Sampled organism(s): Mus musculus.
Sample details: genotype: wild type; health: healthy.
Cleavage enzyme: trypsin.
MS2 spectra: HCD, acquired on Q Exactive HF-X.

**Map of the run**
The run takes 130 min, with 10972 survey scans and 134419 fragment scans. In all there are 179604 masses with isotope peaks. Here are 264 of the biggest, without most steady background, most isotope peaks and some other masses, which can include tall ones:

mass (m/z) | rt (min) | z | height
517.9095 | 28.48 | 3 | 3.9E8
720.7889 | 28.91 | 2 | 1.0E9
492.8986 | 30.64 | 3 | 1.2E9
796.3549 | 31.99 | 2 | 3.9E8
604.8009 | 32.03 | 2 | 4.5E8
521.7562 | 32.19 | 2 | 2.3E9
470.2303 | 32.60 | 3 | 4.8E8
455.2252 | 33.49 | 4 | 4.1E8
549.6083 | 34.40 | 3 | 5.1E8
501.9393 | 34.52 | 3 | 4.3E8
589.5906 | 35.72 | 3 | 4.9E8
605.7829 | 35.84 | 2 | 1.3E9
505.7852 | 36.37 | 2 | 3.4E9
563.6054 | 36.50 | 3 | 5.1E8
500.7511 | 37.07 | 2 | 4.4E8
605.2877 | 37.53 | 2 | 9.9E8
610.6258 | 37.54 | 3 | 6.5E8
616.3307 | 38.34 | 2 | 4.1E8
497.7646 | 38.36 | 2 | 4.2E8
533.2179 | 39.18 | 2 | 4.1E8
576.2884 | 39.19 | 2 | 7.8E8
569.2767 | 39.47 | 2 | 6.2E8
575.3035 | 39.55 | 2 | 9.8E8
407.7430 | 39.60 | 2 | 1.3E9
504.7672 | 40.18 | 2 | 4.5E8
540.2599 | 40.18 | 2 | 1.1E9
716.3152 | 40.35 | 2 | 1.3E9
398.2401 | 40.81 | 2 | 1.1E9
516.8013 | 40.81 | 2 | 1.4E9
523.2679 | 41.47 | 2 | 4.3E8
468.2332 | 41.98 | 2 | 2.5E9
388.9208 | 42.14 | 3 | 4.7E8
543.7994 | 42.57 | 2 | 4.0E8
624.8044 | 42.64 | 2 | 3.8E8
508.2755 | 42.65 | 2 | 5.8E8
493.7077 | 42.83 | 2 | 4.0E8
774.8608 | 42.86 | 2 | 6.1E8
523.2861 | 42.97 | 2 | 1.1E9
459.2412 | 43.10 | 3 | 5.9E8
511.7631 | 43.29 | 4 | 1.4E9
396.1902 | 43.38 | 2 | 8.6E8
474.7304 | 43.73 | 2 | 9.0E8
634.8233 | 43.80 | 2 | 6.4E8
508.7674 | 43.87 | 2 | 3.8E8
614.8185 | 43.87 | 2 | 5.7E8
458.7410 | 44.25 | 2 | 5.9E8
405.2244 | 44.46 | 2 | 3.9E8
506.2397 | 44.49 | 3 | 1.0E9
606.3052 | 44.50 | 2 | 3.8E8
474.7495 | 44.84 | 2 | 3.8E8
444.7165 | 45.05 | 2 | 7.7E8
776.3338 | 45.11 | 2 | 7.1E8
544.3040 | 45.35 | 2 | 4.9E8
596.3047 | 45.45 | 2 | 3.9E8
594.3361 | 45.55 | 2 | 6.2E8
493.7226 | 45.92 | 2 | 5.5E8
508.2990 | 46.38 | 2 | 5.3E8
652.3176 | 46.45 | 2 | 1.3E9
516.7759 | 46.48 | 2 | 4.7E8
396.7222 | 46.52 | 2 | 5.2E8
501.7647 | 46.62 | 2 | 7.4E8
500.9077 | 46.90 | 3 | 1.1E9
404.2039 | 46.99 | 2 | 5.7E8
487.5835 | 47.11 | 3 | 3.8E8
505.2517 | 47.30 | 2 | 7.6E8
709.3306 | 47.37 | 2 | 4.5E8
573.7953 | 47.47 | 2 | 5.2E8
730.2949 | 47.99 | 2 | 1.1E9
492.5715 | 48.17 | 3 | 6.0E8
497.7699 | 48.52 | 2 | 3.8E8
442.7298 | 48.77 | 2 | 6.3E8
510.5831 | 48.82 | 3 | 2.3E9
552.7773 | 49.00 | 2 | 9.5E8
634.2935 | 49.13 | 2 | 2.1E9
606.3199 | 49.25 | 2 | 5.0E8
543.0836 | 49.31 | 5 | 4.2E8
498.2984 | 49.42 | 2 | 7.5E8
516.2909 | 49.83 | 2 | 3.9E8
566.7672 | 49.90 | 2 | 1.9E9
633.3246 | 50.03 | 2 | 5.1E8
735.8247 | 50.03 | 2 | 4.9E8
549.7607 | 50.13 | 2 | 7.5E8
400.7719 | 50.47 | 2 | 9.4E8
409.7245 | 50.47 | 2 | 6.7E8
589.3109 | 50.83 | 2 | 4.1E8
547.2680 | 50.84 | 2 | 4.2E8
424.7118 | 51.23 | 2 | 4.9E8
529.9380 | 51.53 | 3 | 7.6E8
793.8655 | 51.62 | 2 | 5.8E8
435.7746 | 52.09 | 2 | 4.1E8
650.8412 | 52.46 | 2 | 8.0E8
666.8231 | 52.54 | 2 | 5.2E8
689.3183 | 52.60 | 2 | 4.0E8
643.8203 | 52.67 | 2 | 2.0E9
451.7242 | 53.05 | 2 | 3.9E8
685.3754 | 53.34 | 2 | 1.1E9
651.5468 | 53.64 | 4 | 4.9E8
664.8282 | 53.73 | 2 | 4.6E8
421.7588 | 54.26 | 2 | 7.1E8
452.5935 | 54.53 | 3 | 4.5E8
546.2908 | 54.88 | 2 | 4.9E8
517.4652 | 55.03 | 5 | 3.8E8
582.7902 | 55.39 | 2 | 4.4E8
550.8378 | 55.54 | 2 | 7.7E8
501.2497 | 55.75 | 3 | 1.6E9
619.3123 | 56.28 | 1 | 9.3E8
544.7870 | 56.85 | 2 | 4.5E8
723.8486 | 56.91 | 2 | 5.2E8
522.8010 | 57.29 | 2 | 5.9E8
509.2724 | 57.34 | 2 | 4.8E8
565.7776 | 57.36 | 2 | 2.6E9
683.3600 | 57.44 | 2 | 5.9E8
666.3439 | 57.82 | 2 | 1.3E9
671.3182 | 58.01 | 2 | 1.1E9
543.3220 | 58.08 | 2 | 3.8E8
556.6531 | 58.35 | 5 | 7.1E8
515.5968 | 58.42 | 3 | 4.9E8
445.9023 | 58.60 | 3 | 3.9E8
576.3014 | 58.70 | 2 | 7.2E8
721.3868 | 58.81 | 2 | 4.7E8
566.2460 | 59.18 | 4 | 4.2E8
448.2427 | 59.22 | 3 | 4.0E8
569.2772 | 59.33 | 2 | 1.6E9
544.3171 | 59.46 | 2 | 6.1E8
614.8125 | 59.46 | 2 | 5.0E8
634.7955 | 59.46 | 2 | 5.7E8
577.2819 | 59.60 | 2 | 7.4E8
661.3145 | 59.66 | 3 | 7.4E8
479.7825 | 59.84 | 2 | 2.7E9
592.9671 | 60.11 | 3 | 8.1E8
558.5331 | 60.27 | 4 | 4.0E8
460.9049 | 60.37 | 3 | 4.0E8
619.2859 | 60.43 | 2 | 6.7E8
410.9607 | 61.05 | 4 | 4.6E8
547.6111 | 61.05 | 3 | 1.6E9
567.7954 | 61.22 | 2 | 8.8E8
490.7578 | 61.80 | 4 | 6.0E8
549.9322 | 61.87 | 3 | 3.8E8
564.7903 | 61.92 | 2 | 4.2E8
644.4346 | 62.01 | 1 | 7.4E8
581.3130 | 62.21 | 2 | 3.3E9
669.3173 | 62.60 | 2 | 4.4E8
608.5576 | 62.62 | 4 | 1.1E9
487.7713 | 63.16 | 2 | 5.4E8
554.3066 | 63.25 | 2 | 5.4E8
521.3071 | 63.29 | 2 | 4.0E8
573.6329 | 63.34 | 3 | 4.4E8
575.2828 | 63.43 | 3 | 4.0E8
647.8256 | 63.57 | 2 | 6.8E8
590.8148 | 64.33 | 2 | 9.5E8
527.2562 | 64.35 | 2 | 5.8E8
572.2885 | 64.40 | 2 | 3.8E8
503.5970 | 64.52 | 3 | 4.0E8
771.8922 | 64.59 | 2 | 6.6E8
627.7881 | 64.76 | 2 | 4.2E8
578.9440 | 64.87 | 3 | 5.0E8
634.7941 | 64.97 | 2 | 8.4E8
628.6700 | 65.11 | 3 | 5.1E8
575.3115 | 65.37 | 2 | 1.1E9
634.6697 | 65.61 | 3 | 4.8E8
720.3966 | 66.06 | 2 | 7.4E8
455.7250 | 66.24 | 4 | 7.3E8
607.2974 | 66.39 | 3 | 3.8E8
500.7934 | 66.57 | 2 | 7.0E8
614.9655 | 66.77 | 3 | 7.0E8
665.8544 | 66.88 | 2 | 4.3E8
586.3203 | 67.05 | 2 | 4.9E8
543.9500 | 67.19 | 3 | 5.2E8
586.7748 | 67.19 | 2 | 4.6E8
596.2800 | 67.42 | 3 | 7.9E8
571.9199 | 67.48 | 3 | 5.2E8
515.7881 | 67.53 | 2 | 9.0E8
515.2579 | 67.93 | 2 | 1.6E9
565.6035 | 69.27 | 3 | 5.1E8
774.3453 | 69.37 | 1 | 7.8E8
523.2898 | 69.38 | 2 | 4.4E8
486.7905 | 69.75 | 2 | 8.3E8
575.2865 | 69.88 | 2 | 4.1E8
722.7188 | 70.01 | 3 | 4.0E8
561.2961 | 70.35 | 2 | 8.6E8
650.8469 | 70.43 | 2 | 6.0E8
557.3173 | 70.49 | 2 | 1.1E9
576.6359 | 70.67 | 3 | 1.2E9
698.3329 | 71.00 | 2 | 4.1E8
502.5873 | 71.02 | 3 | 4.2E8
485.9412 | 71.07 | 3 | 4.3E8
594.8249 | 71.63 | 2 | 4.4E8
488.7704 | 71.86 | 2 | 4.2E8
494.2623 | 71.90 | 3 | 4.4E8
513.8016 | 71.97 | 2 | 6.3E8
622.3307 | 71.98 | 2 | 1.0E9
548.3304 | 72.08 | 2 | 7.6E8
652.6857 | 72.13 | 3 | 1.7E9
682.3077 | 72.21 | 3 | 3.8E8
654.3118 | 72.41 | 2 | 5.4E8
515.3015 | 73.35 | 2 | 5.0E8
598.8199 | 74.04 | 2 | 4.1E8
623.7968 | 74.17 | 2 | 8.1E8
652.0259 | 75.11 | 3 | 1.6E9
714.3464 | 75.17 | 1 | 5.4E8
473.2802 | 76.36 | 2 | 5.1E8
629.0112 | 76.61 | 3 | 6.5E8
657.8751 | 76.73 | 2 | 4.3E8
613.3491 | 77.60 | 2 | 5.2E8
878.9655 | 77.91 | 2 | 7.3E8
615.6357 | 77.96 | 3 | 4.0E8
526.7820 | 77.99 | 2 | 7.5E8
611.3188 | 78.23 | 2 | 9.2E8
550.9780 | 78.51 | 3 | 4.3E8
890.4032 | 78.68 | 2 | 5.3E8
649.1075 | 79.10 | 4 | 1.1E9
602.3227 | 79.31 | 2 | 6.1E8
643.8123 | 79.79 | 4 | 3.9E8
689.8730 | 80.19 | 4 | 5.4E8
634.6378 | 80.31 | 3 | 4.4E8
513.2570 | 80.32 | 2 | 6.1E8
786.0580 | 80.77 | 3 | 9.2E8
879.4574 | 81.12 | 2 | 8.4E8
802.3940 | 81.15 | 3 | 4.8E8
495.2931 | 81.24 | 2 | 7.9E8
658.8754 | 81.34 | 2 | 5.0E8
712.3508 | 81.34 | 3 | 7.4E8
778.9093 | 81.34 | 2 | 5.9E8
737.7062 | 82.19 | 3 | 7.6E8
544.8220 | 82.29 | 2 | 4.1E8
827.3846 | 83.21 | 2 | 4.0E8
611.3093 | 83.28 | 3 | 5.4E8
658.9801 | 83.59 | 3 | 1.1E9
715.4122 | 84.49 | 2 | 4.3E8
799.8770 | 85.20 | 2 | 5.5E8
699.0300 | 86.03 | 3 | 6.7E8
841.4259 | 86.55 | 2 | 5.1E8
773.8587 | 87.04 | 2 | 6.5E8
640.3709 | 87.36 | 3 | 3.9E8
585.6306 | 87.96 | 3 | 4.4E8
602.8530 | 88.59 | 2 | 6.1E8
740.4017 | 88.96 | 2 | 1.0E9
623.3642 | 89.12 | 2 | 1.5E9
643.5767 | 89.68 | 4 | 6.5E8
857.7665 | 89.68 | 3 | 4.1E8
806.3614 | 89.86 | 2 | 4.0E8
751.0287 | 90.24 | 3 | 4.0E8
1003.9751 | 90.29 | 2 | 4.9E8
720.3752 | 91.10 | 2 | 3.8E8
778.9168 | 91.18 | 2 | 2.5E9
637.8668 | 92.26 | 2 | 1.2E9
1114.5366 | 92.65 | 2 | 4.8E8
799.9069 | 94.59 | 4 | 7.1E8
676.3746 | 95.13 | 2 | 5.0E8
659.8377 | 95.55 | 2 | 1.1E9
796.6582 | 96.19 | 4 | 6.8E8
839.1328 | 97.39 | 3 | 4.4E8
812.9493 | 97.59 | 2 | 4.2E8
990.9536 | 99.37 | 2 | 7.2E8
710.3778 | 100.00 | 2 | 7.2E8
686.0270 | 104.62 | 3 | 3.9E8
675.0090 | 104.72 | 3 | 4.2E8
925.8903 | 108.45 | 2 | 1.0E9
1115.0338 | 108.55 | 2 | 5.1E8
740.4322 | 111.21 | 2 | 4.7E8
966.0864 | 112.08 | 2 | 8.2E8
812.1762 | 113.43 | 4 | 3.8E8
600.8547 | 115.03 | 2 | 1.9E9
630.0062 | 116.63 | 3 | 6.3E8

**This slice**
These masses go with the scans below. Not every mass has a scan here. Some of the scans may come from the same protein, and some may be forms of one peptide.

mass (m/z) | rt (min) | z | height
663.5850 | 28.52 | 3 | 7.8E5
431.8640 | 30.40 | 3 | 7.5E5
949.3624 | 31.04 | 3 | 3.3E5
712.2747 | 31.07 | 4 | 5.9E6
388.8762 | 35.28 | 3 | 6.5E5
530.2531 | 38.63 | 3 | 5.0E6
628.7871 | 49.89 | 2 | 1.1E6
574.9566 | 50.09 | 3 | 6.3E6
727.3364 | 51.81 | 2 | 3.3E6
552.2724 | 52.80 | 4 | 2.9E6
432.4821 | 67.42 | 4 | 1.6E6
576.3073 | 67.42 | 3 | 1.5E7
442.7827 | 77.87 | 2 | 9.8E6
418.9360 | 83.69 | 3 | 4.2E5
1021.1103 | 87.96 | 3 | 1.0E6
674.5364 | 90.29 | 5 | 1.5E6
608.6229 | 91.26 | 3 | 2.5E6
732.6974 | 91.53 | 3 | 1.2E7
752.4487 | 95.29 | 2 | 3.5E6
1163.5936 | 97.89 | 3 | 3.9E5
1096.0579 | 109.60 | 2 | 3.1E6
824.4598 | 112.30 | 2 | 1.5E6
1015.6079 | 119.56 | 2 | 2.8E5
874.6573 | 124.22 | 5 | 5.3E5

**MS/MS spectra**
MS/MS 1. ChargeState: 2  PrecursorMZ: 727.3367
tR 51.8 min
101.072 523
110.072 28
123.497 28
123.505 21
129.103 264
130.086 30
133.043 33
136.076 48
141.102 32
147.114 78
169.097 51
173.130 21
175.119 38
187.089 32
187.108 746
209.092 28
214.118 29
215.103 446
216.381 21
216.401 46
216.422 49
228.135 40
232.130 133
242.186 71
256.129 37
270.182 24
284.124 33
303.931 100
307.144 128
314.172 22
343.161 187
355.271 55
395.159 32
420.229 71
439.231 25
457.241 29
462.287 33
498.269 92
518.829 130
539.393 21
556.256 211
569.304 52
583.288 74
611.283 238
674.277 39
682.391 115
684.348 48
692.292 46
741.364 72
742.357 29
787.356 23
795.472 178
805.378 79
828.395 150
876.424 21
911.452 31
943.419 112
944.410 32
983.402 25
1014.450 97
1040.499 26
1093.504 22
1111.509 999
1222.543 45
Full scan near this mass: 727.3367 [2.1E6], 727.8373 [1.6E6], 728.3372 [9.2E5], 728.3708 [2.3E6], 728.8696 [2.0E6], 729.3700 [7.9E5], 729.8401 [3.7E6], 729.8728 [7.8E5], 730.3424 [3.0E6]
Putative IDs:
* DVQPADSGTYLC(+57.02)K, 0.99
Identified fragments:
1111.509 → y10
187.108 → a2
101.072 → Q immonium
215.103 → b2
129.103 → y1-18
611.283 → y11-18^2
556.256 → y10^2
343.161 → b3
828.395 → y7
307.144 → y2
943.419 → y8
1014.450 → y9
147.114 → y1
583.288 → y4
741.364 → y6
420.229 → y3
169.097 → int PA
684.348 → y5
136.076 → Y immonium
1222.543 → y11-17
228.135 → int VQ
133.043 → C(cam) immonium
284.124 → int PAD
141.102 → int PA-28
130.086 → y1-17
1093.504 → y10-18

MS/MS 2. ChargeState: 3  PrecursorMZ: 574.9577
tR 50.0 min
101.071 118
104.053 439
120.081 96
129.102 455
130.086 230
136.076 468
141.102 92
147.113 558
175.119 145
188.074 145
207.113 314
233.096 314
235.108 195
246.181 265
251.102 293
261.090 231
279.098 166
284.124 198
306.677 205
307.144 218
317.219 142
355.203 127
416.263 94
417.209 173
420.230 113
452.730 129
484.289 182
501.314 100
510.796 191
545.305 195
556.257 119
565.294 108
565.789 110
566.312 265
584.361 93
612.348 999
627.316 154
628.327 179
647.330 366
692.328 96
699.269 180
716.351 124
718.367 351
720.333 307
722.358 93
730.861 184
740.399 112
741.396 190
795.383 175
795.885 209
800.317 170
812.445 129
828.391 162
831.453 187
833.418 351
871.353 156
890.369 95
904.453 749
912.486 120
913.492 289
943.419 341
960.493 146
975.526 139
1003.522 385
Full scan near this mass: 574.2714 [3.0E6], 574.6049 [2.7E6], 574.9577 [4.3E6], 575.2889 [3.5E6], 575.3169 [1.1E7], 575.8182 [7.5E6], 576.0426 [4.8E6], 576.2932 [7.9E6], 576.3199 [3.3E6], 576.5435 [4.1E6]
Relative to scan 1, this peptide measures about 269.19 Da heavier. Recurring here: scan 1's y1, y2, y3, y7, y8 and y10^2. Moved by the same mass: scan 1's b2 to 484.289 (b4 here), b3 to 612.348 (b5 here).
Putative IDs:
* IRDVQPADSGTYLC(+57.02)K, 0.99
Identified fragments:
612.348 → b5
147.113 → y1
136.076 → Y immonium
129.102 → y1-18
943.419 → y8
130.086 → y1-17
307.144 → y2
306.677 → b5^2
284.124 → int PAD
484.289 → b4
828.391 → y7
355.203 → b6^2
556.257 → y10^2
101.071 → Q immonium
420.230 → y3
Probably co-isolated: MEENEKELAAC(+57.02)QLR [z=3] - y1 175.119, b2 261.090, y3 416.263, y5 647.330, y6 718.367, y7 831.453, y8 960.493

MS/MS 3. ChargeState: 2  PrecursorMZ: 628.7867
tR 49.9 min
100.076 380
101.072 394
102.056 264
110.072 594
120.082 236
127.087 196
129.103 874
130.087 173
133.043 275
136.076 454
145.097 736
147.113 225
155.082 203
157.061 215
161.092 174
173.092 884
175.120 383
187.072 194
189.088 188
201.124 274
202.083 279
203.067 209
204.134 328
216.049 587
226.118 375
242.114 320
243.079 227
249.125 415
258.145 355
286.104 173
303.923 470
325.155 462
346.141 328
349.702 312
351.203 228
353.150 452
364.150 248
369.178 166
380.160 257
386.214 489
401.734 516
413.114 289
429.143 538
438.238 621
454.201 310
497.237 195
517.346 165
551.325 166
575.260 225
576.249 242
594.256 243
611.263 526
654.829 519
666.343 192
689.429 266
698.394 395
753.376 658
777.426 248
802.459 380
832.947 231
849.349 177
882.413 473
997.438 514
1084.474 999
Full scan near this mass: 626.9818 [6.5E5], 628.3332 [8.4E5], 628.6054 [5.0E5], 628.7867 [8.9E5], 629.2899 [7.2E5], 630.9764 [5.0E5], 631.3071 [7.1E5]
Putative IDs:
* ATSDESDISFGK, 0.99
Identified fragments:
1084.474 → y10
173.092 → b2
129.103 → y1-18
145.097 → a2
753.376 → y7
438.238 → y4
997.438 → y9
882.413 → y8
204.134 → y2
242.114 → b3-18
102.056 → E immonium
120.082 → F immonium
351.203 → y3
147.113 → y1
155.082 → b2-18
666.343 → y6
130.087 → y1-17
551.325 → y5

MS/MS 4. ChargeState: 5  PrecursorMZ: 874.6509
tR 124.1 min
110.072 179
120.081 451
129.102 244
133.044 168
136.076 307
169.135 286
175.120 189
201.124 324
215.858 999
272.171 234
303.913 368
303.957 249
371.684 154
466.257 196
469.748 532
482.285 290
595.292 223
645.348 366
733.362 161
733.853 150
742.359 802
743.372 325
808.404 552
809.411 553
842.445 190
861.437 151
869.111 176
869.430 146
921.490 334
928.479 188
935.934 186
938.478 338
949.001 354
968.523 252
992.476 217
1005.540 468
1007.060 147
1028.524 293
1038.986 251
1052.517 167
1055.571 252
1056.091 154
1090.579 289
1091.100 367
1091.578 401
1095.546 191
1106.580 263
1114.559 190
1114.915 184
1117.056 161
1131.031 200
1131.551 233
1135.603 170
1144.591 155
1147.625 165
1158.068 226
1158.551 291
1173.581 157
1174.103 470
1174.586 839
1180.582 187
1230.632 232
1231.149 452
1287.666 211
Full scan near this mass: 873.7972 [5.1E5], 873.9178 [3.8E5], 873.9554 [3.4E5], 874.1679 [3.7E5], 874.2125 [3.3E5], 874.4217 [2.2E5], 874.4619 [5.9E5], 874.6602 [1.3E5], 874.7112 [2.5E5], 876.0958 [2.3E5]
Putative IDs:
* FLQDKDFLVGPHISLADLVAITELMHPVGGGC(+57.02)PVFEGHPR, 0.90
Identified fragments:
742.359 → y6
469.748 → y8^2
1005.540 → b18^2
120.081 → F immonium
949.001 → b17^2
938.478 → y8
1090.579 → b20^2
1106.580 → b9
1038.986 → y19^2
272.171 → y2
595.292 → y5
1131.031 → y21^2
466.257 → y4
1095.546 → y20^2
175.120 → y1
1180.582 → y22^2
110.072 → H immonium
133.044 → C(cam) immonium
733.362 → y14^2
1144.591 → b32^3
371.684 → y6^2

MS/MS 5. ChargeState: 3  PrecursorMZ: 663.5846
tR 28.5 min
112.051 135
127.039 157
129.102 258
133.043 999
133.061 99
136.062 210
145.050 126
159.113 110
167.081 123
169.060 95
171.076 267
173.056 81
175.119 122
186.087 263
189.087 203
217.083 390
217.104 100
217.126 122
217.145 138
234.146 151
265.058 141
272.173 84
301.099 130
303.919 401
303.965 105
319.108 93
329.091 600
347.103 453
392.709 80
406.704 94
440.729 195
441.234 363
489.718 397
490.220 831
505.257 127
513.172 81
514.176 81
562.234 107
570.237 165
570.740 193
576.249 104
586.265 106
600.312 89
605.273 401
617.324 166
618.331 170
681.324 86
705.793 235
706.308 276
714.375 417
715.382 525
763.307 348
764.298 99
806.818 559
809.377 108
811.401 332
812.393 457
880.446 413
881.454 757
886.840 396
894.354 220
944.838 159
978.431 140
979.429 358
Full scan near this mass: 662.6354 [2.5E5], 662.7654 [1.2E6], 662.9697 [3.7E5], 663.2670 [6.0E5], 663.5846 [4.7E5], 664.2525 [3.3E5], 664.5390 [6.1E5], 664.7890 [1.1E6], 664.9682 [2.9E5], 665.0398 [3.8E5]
Putative IDs:
* TDC(+57.02)SDGSDEKNC(+57.02)DC(+57.02)GLR, 0.99
Identified fragments:
133.043 → C(cam) immonium
806.818 → y14^2
886.840 → y15^2
217.083 → b2
763.307 → y13^2
705.793 → y12^2
894.354 → y7
189.087 → a2
505.257 → y4
175.119 → y1
576.249 → y9^2

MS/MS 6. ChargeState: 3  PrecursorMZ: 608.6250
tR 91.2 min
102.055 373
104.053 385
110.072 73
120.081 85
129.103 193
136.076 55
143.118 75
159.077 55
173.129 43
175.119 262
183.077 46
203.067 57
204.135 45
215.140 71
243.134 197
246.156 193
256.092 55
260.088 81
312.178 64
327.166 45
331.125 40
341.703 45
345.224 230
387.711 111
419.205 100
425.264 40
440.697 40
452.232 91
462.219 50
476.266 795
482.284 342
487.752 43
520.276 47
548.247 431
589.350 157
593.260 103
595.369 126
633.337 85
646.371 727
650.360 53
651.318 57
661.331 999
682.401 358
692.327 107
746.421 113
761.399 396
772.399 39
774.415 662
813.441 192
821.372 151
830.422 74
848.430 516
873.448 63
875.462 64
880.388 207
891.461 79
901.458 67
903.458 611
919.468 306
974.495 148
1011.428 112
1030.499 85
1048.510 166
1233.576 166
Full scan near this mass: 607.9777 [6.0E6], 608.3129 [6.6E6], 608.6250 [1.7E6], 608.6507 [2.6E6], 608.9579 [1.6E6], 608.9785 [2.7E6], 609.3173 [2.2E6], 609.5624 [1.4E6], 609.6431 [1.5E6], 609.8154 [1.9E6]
Putative IDs:
* KYDLMNDMMSLGIHR, 0.99
Identified fragments:
104.053 → M immonium
682.401 → y6
482.284 → y4
175.119 → y1
880.388 → b7
813.441 → y7
595.369 → y5
1011.428 → b8
110.072 → H immonium
312.178 → y2
651.318 → b5
136.076 → Y immonium
520.276 → b4
341.703 → y6^2
440.697 → b7^2
425.264 → y3
Probably co-isolated: RFDEILEASDGIMVAR [z=3] - y2 246.156, y3 345.224, b3 419.205, y4 476.266, b4 548.247, y5 589.350, y6 646.371, b5 661.331, y7 761.399, b6 774.415, y8 848.430, b7 903.458, y9 919.468, b8 974.495, y10 1048.510, b11 1233.576

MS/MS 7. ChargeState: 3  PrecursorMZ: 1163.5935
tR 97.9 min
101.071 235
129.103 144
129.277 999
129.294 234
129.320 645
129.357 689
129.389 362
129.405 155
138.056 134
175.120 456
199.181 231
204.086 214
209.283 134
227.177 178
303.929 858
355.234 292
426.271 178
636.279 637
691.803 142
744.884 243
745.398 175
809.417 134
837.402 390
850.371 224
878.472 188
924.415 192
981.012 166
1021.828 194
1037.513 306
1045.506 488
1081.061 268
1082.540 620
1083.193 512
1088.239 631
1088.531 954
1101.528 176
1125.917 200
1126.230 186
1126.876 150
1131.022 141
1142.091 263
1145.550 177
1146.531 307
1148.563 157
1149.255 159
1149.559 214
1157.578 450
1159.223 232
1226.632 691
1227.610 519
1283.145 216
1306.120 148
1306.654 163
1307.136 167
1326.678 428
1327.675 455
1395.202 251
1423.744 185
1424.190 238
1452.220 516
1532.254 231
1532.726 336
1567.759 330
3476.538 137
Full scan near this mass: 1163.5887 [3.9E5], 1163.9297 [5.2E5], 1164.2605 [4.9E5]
Putative IDs:
* ILQAC(+57.02)GGHSLGAYSISSGIQPIREDVAQYIER, 0.90
Identified fragments:
1226.632 → y22^2
1452.220 → y27^2
175.120 → y1
1157.578 → precursor-18^3
1326.678 → y24^2
837.402 → b8
1567.759 → y29^2
1037.513 → b10
355.234 → b3
1081.061 → y19^2
1395.202 → y25^2
744.884 → y12^2
101.071 → Q immonium
1532.254 → y28^2
199.181 → a2
1283.145 → y23^2
1149.559 → b12-17 M+1
878.472 → y7
1423.744 → y26^2
227.177 → b2
426.271 → b4
981.012 → y17^2
1148.563 → b12-17

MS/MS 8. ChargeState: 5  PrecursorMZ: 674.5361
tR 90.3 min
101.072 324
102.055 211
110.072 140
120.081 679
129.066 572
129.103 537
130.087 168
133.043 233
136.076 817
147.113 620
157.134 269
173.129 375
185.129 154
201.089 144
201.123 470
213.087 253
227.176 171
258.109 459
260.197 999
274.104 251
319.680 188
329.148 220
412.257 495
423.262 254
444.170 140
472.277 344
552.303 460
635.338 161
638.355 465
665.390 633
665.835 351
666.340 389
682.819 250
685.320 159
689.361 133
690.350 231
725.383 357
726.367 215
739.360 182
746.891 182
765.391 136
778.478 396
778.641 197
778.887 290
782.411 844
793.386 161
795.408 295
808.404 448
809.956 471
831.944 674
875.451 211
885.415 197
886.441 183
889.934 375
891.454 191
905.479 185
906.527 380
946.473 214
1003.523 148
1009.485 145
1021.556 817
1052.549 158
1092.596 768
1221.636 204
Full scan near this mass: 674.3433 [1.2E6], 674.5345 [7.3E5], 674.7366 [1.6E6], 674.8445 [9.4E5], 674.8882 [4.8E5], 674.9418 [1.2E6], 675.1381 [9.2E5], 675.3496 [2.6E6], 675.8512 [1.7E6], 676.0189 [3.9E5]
Putative IDs:
* LSGPNNEAMDHVVILYSADKIHDDVYPDLK, 0.90
Identified fragments:
260.197 → y2
136.076 → Y immonium
147.113 → y1
129.103 → y1-18
201.123 → b2
808.404 → y14^2
889.934 → y15^2
173.129 → a2
472.277 → y4
274.104 → int SAD
682.819 → b13^2
946.473 → y16^2
102.055 → E immonium
886.441 → y23^3
739.360 → b14^2
130.087 → y1-17
635.338 → y5
1052.549 → y18^2
110.072 → H immonium
Probably co-isolated: GAEADQIIEYLK [z=2] - b2 129.066, b3 258.109, b4 329.148, y3 423.262, b5 444.170, y4 552.303, y5 665.390, b7 685.320, y7 906.527, y8 1021.556, y9 1092.596, y10 1221.636

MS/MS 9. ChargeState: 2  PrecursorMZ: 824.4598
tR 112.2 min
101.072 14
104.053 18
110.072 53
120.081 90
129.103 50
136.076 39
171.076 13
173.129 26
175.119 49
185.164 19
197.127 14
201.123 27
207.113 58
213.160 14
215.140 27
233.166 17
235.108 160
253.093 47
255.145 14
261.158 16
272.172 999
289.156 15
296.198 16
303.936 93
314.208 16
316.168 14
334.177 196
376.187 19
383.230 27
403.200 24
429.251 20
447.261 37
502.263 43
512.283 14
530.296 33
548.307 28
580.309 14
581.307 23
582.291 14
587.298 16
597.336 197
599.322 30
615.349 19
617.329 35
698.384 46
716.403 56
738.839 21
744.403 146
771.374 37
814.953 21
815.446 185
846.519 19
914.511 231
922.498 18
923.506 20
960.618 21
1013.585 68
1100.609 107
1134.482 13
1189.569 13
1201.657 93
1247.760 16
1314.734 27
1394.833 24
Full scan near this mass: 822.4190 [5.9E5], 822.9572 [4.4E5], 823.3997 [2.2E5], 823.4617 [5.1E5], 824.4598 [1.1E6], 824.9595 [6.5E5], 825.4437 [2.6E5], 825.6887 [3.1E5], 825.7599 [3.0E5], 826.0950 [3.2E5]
Putative IDs:
* SFVLTSVVAFPIDPR, 0.99
Identified fragments:
272.172 → y2
914.511 → y8
597.336 → y5
334.177 → b3
815.446 → y7
235.108 → b2
744.403 → y6
1100.609 → y10
1201.657 → y11
120.081 → F immonium
1013.585 → y9
207.113 → a2
716.403 → b7-18
175.119 → y1
447.261 → b4
617.329 → b6-18
530.296 → b5-18
548.307 → b5
215.140 → int LT
1314.734 → y12
429.251 → b4-18
185.164 → int VL-28
314.208 → int VLT
296.198 → int VLT-18
316.168 → b3-18
197.127 → int LT-18
213.160 → int VL
580.309 → y5-17
255.145 → y2-17

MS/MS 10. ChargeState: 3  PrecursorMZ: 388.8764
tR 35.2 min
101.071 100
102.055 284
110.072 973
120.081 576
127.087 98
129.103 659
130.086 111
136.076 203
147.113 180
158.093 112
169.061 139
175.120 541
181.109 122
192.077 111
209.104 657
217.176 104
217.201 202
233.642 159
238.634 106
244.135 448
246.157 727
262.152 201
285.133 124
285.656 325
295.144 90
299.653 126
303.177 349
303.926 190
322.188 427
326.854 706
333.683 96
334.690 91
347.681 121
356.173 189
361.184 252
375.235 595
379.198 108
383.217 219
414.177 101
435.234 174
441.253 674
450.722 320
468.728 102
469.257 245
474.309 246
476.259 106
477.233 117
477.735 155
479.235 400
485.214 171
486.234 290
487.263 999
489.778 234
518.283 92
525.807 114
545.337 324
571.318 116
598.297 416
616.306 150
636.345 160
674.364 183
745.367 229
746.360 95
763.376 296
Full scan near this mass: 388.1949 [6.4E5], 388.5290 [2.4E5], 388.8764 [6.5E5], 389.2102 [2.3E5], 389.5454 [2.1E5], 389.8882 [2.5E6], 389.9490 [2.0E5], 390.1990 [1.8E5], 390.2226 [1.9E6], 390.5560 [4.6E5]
Putative IDs:
* EGPGRPPLDAR, 0.99
Identified fragments:
246.157 → y2
326.854 → y9^3
441.253 → y8^2
175.120 → y1
479.235 → b5-18
102.055 → a1
361.184 → y3
489.778 → y9^2
169.061 → b2-18
571.318 → y5
158.093 → y1-17
334.690 → y6^2

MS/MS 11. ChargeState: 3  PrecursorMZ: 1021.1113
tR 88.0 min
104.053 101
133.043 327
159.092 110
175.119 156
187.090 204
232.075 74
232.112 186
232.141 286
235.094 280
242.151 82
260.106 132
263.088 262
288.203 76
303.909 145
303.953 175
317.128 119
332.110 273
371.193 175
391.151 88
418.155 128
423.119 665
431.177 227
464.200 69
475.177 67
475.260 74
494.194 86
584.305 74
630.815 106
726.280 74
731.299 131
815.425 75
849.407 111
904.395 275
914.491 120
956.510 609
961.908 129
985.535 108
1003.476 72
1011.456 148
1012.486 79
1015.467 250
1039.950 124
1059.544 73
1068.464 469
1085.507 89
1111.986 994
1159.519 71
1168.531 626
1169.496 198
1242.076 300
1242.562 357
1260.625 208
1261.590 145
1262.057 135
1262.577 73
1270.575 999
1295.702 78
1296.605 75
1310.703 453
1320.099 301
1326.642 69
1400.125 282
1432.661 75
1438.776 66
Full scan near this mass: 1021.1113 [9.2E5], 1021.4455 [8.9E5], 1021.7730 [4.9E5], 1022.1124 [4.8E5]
Putative IDs:
* MMC(+57.02)VGFLSGGVDSC(+57.02)QGDSGGPLSSAEKDGR, 0.99
Identified fragments:
1270.575 → y26^2
1111.986 → y23^2
423.119 → b3
1168.531 → y24^2
1068.464 → y22^2
133.043 → C(cam) immonium
1320.099 → y27^2
1242.076 → y25^2
232.141 → y2
1400.125 → y28^2
235.094 → a2
904.395 → y18^2
263.088 → b2
1260.625 → y13
232.112 → int C(+57.02)V-28
175.119 → y1
1011.456 → y20^2
1262.057 → y26-17^2
260.106 → int C(+57.02)V
961.908 → y19^2
1039.950 → y21^2
317.128 → int C(+57.02)VG
849.407 → y8
630.815 → y13^2
104.053 → M immonium
1432.661 → y15
475.260 → y4
726.280 → b6
1059.544 → y10
1159.519 → y24-18^2
464.200 → int C(+57.02)VGF

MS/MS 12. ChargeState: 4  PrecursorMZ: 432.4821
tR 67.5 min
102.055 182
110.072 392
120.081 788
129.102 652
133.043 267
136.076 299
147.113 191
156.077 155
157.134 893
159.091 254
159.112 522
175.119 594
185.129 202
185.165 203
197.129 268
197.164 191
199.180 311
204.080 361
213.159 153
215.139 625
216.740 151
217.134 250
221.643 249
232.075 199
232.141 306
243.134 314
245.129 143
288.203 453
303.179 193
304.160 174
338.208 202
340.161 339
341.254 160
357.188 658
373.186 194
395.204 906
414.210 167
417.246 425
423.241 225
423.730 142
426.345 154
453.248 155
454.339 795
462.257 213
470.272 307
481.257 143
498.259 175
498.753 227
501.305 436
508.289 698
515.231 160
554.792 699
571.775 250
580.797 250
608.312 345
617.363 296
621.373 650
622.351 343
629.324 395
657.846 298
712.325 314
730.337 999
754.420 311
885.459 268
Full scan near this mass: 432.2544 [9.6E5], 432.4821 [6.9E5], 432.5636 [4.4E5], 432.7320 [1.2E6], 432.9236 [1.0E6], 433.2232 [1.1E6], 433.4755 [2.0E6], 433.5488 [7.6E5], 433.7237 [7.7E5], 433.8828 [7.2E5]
Putative IDs:
* KNNIPFQMHTVELR, 0.99
Identified fragments:
120.081 → F immonium
357.188 → b3
175.119 → y1
288.203 → y2
417.246 → y3
629.324 → y10^2
110.072 → H immonium
340.161 → b3-17
754.420 → y6
470.272 → b4
617.363 → y5
885.459 → y7
580.797 → y9^2
498.753 → y8-17^2
373.186 → int PFQ
102.055 → E immonium
498.259 → y8-18^2
453.248 → b4-17

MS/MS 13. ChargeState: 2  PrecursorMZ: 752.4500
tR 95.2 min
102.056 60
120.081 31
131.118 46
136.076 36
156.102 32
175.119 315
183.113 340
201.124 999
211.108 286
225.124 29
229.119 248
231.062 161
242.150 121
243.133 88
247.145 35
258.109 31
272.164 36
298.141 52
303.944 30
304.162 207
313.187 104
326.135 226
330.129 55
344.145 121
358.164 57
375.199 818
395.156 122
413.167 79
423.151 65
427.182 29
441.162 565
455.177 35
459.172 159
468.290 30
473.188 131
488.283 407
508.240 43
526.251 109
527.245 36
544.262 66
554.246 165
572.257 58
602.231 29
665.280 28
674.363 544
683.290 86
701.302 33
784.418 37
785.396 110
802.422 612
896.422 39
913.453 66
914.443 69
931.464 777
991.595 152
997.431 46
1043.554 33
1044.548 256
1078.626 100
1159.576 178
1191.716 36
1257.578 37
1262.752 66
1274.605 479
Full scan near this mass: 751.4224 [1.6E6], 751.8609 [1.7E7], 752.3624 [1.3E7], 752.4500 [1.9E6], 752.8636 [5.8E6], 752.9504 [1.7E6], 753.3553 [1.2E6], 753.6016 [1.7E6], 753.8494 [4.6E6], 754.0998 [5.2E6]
Putative IDs:
* LQALSPELLAPVPR, 0.90
Identified fragments:
175.119 → y1
991.595 → y9
242.150 → b2
313.187 → b3
1078.626 → y10
1262.752 → y12
102.056 → E immonium
1191.716 → y11
468.290 → y4
225.124 → b2-17

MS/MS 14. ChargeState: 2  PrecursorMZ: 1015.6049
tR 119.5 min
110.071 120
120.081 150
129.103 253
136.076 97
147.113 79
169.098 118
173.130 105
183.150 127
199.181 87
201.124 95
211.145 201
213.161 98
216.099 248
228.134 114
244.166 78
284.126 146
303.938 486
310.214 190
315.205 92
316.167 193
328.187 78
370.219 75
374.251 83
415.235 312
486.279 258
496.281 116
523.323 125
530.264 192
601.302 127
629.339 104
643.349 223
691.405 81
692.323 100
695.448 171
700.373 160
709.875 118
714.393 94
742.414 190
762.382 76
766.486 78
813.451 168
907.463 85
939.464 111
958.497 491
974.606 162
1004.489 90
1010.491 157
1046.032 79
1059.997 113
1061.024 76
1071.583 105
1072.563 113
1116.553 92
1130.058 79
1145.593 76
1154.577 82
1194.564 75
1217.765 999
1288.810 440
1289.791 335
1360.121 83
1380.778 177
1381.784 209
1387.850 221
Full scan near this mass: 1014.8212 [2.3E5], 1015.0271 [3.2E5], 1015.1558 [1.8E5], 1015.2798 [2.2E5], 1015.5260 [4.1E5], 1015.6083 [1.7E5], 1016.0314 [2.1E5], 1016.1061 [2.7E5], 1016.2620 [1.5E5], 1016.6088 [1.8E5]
Putative IDs:
* IVDPAFVAPLLQAPALVAPK, 0.99
Identified fragments:
1217.765 → y12
1288.810 → y13
415.235 → int PAFV
129.103 → y1-18
643.349 → b6
316.167 → int PAF
742.414 → b7
695.448 → y7
813.451 → b8
120.081 → F immonium
284.126 → int DPA
523.323 → int PLLQA
496.281 → b5
213.161 → b2
315.205 → y3
147.113 → y1
328.187 → b3
766.486 → y8
244.166 → y2
Probably co-isolated: EKEYLQTLHFDTLLDDGVINMSIPIVLPVSADDKAR [z=4] - y3 374.251, y7 762.382, y9 958.497, y10 1071.583

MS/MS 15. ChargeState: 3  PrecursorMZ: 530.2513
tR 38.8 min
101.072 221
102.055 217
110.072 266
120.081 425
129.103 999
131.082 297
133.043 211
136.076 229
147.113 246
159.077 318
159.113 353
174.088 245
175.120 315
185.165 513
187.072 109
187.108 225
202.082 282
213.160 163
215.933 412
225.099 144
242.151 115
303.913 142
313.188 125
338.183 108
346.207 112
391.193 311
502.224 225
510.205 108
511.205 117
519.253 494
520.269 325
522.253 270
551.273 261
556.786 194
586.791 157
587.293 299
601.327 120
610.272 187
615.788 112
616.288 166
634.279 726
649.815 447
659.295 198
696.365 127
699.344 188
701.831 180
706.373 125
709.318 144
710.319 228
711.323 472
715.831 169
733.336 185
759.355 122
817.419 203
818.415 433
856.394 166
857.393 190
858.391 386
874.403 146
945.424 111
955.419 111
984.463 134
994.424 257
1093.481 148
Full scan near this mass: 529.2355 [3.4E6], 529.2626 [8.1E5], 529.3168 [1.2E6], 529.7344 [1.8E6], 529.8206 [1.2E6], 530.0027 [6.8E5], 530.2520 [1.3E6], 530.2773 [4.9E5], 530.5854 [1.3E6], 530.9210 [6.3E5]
Putative IDs:
* ASISHVTC(+57.02)VDQSER, 0.99
Identified fragments:
634.279 → y5
519.253 → y4
159.077 → b2
175.120 → y1
391.193 → y3
131.082 → a2
110.072 → H immonium
994.424 → y8
502.224 → y4-17
101.072 → Q immonium
102.055 → E immonium
133.043 → C(cam) immonium
659.295 → y11^2
733.336 → y6
715.831 → y12^2
856.394 → b8
616.288 → y10^2 M+1
1093.481 → y9
696.365 → b7
759.355 → y13^2
615.788 → y10^2
338.183 → int ISH

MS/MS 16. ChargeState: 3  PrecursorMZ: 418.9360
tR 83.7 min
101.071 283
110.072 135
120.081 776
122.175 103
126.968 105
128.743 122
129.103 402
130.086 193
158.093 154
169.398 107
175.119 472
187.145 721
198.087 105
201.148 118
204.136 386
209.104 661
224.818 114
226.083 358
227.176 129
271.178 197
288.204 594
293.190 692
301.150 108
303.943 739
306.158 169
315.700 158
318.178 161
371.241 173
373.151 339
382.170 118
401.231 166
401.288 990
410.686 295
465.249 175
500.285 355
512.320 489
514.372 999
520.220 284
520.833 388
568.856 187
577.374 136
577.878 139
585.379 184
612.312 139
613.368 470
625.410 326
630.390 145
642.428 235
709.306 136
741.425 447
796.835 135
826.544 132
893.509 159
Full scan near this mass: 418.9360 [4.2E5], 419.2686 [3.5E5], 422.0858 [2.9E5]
Putative IDs:
* TLREIQILLR, 0.99
Identified fragments:
514.372 → y4
401.288 → y3
187.145 → a2
288.204 → y2
512.320 → y8-17^2
175.119 → y1
613.368 → b5
741.425 → b6
520.833 → y8^2
500.285 → b4
101.071 → Q immonium
642.428 → y5
271.178 → y2-17
371.241 → b3
158.093 → y1-17
577.878 → y9^2 M+1
577.374 → y9^2
227.176 → int IL
201.148 → y3^2

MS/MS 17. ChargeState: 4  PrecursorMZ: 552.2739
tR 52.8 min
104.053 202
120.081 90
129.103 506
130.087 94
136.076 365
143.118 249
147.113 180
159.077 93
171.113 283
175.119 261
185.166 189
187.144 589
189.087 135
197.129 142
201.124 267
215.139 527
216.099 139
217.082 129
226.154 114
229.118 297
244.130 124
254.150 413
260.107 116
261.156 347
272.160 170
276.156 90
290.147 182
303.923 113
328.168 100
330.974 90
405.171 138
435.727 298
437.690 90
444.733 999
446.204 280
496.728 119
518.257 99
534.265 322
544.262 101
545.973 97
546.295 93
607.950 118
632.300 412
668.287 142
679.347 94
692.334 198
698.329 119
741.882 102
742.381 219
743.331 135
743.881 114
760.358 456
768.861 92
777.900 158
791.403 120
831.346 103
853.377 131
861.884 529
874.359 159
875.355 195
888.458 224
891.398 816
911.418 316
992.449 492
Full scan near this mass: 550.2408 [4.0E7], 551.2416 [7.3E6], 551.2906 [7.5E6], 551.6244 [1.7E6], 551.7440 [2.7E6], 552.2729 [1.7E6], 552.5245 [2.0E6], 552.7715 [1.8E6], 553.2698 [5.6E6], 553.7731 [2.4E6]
Putative IDs:
* IGTLVGEDKYGNKYYEDNK, 0.99
Identified fragments:
861.884 → y14^2
129.103 → y1-18
254.150 → b3-18
136.076 → Y immonium
261.156 → y2
911.418 → y15^2
171.113 → b2
143.118 → a2
147.113 → y1
272.160 → b3
668.287 → y5
853.377 → y14-17^2
244.130 → y2-17
698.329 → y18^3
607.950 → y15^3
831.346 → y6
130.087 → y1-17
768.861 → y12^2

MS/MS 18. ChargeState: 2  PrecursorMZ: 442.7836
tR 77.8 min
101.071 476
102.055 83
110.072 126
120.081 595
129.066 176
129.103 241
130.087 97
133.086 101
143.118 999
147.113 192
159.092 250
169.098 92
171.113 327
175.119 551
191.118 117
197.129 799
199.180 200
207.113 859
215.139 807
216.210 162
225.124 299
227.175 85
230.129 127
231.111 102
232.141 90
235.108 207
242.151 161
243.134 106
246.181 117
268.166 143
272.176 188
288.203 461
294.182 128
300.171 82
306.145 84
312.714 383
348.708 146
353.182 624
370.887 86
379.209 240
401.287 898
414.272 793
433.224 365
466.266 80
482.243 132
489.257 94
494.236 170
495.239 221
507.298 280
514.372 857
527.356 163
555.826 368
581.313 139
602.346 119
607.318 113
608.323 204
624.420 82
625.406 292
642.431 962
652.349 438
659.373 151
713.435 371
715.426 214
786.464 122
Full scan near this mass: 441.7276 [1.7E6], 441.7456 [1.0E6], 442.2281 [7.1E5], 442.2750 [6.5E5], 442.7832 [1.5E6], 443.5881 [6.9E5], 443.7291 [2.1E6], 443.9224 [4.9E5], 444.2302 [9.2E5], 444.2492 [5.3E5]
Against scan 16, the neutral mass is about 370.23 Da lighter. Recurring here: scan 16's y1, y2, y3, y4 and y5. Shifted by that mass: that scan's b5 to 243.134 (b2 here).
Putative IDs:
* EIQILLR, 0.98
Identified fragments:
642.431 → y5
401.287 → y3
514.372 → y4
215.139 → a2
353.182 → b3-18
175.119 → y1
101.071 → Q immonium
288.203 → y2
225.124 → b2-18
625.406 → y5-17
243.134 → b2
102.055 → a1
466.266 → b4-18
Probably co-isolated: SFAVGMFK [z=2] - y1 147.113, b2 235.108, y2 294.182, b3 306.145, y4 482.243, y5 581.313, y6 652.349

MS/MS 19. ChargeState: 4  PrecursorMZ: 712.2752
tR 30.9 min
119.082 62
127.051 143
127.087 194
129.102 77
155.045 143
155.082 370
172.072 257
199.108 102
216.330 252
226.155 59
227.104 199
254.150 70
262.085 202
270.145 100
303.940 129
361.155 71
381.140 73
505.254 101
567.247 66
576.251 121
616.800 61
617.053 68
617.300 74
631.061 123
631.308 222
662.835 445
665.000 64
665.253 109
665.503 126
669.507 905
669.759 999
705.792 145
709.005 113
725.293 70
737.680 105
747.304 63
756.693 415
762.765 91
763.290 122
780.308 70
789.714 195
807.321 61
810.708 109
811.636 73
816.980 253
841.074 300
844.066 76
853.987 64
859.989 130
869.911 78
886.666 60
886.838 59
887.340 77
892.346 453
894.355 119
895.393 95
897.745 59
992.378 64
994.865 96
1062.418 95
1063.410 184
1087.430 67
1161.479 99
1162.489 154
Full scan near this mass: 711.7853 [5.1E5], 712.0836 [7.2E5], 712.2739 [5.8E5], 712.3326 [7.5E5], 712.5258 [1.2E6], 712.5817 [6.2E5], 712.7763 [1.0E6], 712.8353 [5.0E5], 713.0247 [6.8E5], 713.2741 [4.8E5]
Relative to scan 5, this peptide measures about 857.34 Da heavier. Shared peaks include scan 5's y4, y7, y9^2, y12^2 and y15^2.
Putative IDs:
* GNPEC(+57.02)DGKTDC(+57.02)SDGSDEKNC(+57.02)DC(+57.02)GLR, 0.99
Identified fragments:
669.759 → y23^4 M+1
669.507 → y23^4
892.346 → y23^3
172.072 → b2
816.980 → y21^3
705.792 → y12^2
155.045 → b2-17
859.989 → y22^3
576.251 → y9^2
894.355 → y7
505.254 → y4
994.865 → y17^2
887.340 → y15^2 M+1
381.140 → b4-17
725.293 → y19^3
780.308 → y6
1087.430 → y19^2
567.247 → y9-18^2
886.838 → y15^2

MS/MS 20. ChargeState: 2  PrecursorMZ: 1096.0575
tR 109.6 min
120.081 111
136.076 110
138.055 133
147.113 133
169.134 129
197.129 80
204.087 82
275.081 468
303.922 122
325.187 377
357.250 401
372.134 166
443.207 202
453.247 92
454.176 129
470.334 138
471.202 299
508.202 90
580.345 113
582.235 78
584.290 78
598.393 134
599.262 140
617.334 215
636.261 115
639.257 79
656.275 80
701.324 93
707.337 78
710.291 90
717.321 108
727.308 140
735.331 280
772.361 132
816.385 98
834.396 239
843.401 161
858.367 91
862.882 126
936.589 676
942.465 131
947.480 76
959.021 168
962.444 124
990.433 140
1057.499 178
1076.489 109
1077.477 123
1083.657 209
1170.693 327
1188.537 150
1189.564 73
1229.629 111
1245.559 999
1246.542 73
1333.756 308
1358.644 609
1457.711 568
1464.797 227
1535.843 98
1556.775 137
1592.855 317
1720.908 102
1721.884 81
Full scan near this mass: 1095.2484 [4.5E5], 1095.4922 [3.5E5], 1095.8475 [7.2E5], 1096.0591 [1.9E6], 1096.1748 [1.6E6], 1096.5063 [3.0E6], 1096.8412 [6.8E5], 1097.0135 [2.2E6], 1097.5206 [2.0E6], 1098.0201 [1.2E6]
Putative IDs:
* C(+57.02)NPVQGAMYSFPQIQLPLK, 0.99
Identified fragments:
936.589 → y8
275.081 → b2
357.250 → y3
325.187 → int PVQ
1170.693 → y10
1592.855 → y14
1333.756 → y11
471.202 → b4
1464.797 → y12
1083.657 → y9
443.207 → a4
959.021 → y17^2
372.134 → b3
599.262 → b5
470.334 → y4
598.393 → y5
147.113 → y1
454.176 → b4-17
169.134 → int PV-28
580.345 → int PQIQL
120.081 → F immonium
136.076 → Y immonium
1720.908 → y15
1535.843 → y13
453.247 → int PVQGA
858.367 → b8
710.291 → b7-17
197.129 → int PV
639.257 → b6-17
582.235 → b5-17
584.290 → int PVQGAM
Probably co-isolated: AGYTDQVVIGMDVAASEFYR [z=2] - b5 508.202, b6 636.261, y5 701.324, b7 735.331, y6 772.361, b8 834.396, y7 843.401, y8 942.465, b9 947.480, y9 1057.499, y10 1188.537, y11 1245.559, y12 1358.644, y13 1457.711, y14 1556.775

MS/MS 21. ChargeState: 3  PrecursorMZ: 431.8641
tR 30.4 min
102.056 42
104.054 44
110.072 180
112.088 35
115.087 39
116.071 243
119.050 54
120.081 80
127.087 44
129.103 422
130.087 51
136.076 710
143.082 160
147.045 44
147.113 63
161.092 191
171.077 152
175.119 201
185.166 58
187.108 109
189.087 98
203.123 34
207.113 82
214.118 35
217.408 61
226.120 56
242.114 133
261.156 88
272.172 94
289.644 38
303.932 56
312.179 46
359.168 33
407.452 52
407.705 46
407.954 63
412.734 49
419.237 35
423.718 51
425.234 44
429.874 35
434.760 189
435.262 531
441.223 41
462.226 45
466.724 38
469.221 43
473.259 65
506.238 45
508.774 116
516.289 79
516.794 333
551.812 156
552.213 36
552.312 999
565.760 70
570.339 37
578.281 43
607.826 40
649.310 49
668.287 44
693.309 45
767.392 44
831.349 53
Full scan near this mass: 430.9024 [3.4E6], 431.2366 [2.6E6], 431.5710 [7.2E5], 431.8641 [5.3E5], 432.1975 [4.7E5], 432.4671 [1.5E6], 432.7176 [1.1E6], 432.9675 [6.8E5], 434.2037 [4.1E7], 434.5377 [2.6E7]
Compared with scan 17, the neutral mass is about 912.50 Da lighter. Recurring here: scan 17's y1, y2, y5 and y6.
Putative IDs:
* YGNKYYEDNK, 0.90
Identified fragments:
136.076 → Y immonium
129.103 → y1-18
261.156 → y2
565.760 → y9^2
147.113 → y1
831.349 → y6
130.087 → y1-17
668.287 → y5
102.056 → E immonium

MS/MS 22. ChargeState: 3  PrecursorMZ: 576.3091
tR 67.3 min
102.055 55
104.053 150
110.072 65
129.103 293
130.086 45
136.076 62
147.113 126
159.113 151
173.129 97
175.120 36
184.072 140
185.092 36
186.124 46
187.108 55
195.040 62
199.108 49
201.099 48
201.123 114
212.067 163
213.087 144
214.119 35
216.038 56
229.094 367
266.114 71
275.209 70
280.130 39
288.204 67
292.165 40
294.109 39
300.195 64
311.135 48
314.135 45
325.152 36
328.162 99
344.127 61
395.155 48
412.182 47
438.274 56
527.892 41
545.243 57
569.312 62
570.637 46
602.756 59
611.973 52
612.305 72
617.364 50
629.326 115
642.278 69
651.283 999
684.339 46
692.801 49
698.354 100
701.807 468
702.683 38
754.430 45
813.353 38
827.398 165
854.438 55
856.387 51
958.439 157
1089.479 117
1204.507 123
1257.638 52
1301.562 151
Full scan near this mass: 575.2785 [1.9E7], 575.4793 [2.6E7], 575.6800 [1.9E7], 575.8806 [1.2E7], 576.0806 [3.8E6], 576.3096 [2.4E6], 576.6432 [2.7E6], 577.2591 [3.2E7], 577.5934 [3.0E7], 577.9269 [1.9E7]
The same neutral mass and time as scan 12, whose y2, y5, y6 and y10^2 recur. So it is probably the same peptide, though this scan can't settle it alone.
Putative IDs: unassigned
Some peaks fit a peptide that may have been co-isolated: NNVTPDMMEEMYKK [z=3] - y1 147.113, b2 229.094, y2 275.209, b3 328.162, y3 438.274, y4 569.312, y5 698.354, y6 827.398, y7 958.439, y8 1089.479, y9 1204.507, y10 1301.562

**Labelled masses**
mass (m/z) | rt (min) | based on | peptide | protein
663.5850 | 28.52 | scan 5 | TDC(+57.02)SDGSDEKNC(+57.02)DC(+57.02)GLR | St14
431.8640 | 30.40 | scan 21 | YGNKYYEDNK | Ndufa12
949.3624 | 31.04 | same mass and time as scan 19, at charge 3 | GNPEC(+57.02)DGKTDC(+57.02)SDGSDEKNC(+57.02)DC(+57.02)GLR | St14
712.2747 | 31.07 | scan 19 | GNPEC(+57.02)DGKTDC(+57.02)SDGSDEKNC(+57.02)DC(+57.02)GLR | St14
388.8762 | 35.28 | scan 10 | EGPGRPPLDAR | Scaf8
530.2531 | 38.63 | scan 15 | ASISHVTC(+57.02)VDQSER | C2cd2l
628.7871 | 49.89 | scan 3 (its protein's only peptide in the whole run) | ATSDESDISFGK | Cldn15 (rests on one peptide)
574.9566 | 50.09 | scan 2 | IRDVQPADSGTYLC(+57.02)K | CAR-like soluble protein (Q1RME4)
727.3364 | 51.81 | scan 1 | DVQPADSGTYLC(+57.02)K | CAR-like soluble protein (Q1RME4)
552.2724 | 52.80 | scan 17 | IGTLVGEDKYGNKYYEDNK | Ndufa12
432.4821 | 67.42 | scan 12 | KNNIPFQMHTVELR | Gstt1
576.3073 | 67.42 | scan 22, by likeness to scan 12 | KNNIPFQMHTVELR | Gstt1
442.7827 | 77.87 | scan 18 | EIQILLR | Mapk3
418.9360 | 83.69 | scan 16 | TLREIQILLR | Mapk3
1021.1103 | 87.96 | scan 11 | MMC(+57.02)VGFLSGGVDSC(+57.02)QGDSGGPLSSAEKDGR | St14
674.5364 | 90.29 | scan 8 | LSGPNNEAMDHVVILYSADKIHDDVYPDLK | CAR-like soluble protein (Q1RME4)
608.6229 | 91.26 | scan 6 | KYDLMNDMMSLGIHR | Coq5
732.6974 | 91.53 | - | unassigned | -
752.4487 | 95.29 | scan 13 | LQALSPELLAPVPR | Lrg1
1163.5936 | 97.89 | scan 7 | ILQAC(+57.02)GGHSLGAYSISSGIQPIREDVAQYIER | Gpt
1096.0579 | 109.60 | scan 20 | C(+57.02)NPVQGAMYSFPQIQLPLK | Gpt
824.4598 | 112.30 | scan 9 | SFVLTSVVAFPIDPR | St14
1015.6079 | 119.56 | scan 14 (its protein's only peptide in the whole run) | IVDPAFVAPLLQAPALVAPK | Cyp4f16 (rests on one peptide)
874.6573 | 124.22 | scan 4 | FLQDKDFLVGPHISLADLVAITELMHPVGGGC(+57.02)PVFEGHPR | Gstt1

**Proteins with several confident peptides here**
- Scans 1, 2 and 8: 3 peptides of CAR-like soluble protein (Gm1123, Q1RME4). These scans cover residues 108-122 and 185-214 of its 390 residues.
- Scans 4 and 12: 2 peptides of Glutathione S-transferase theta-1 (Gstt1, Q64471). These scans cover residues 23-36 and 151-190 of its 240 residues.
- Scans 5, 9, 11 and 19: 4 peptides of Suppressor of tumorigenicity 14 protein homolog (St14, P56677). These scans cover residues 190-204, 583-607 and 788-817 of its 855 residues.
- Scans 7 and 20: 2 peptides of Alanine aminotransferase 1 (Gpt, Q8QZR5). These scans cover residues 111-142 and 405-423 of its 496 residues.
- Scans 16 and 18: 2 peptides of Mitogen-activated protein kinase 3 (Mapk3, Q63844). These scans cover residues 86-95 of its 380 residues.
- Scans 17 and 21: 2 peptides of NADH dehydrogenase [ubiquinone] 1 alpha subcomplex subunit 12 (Ndufa12, Q7TMF3). These scans cover residues 35-53 of its 145 residues.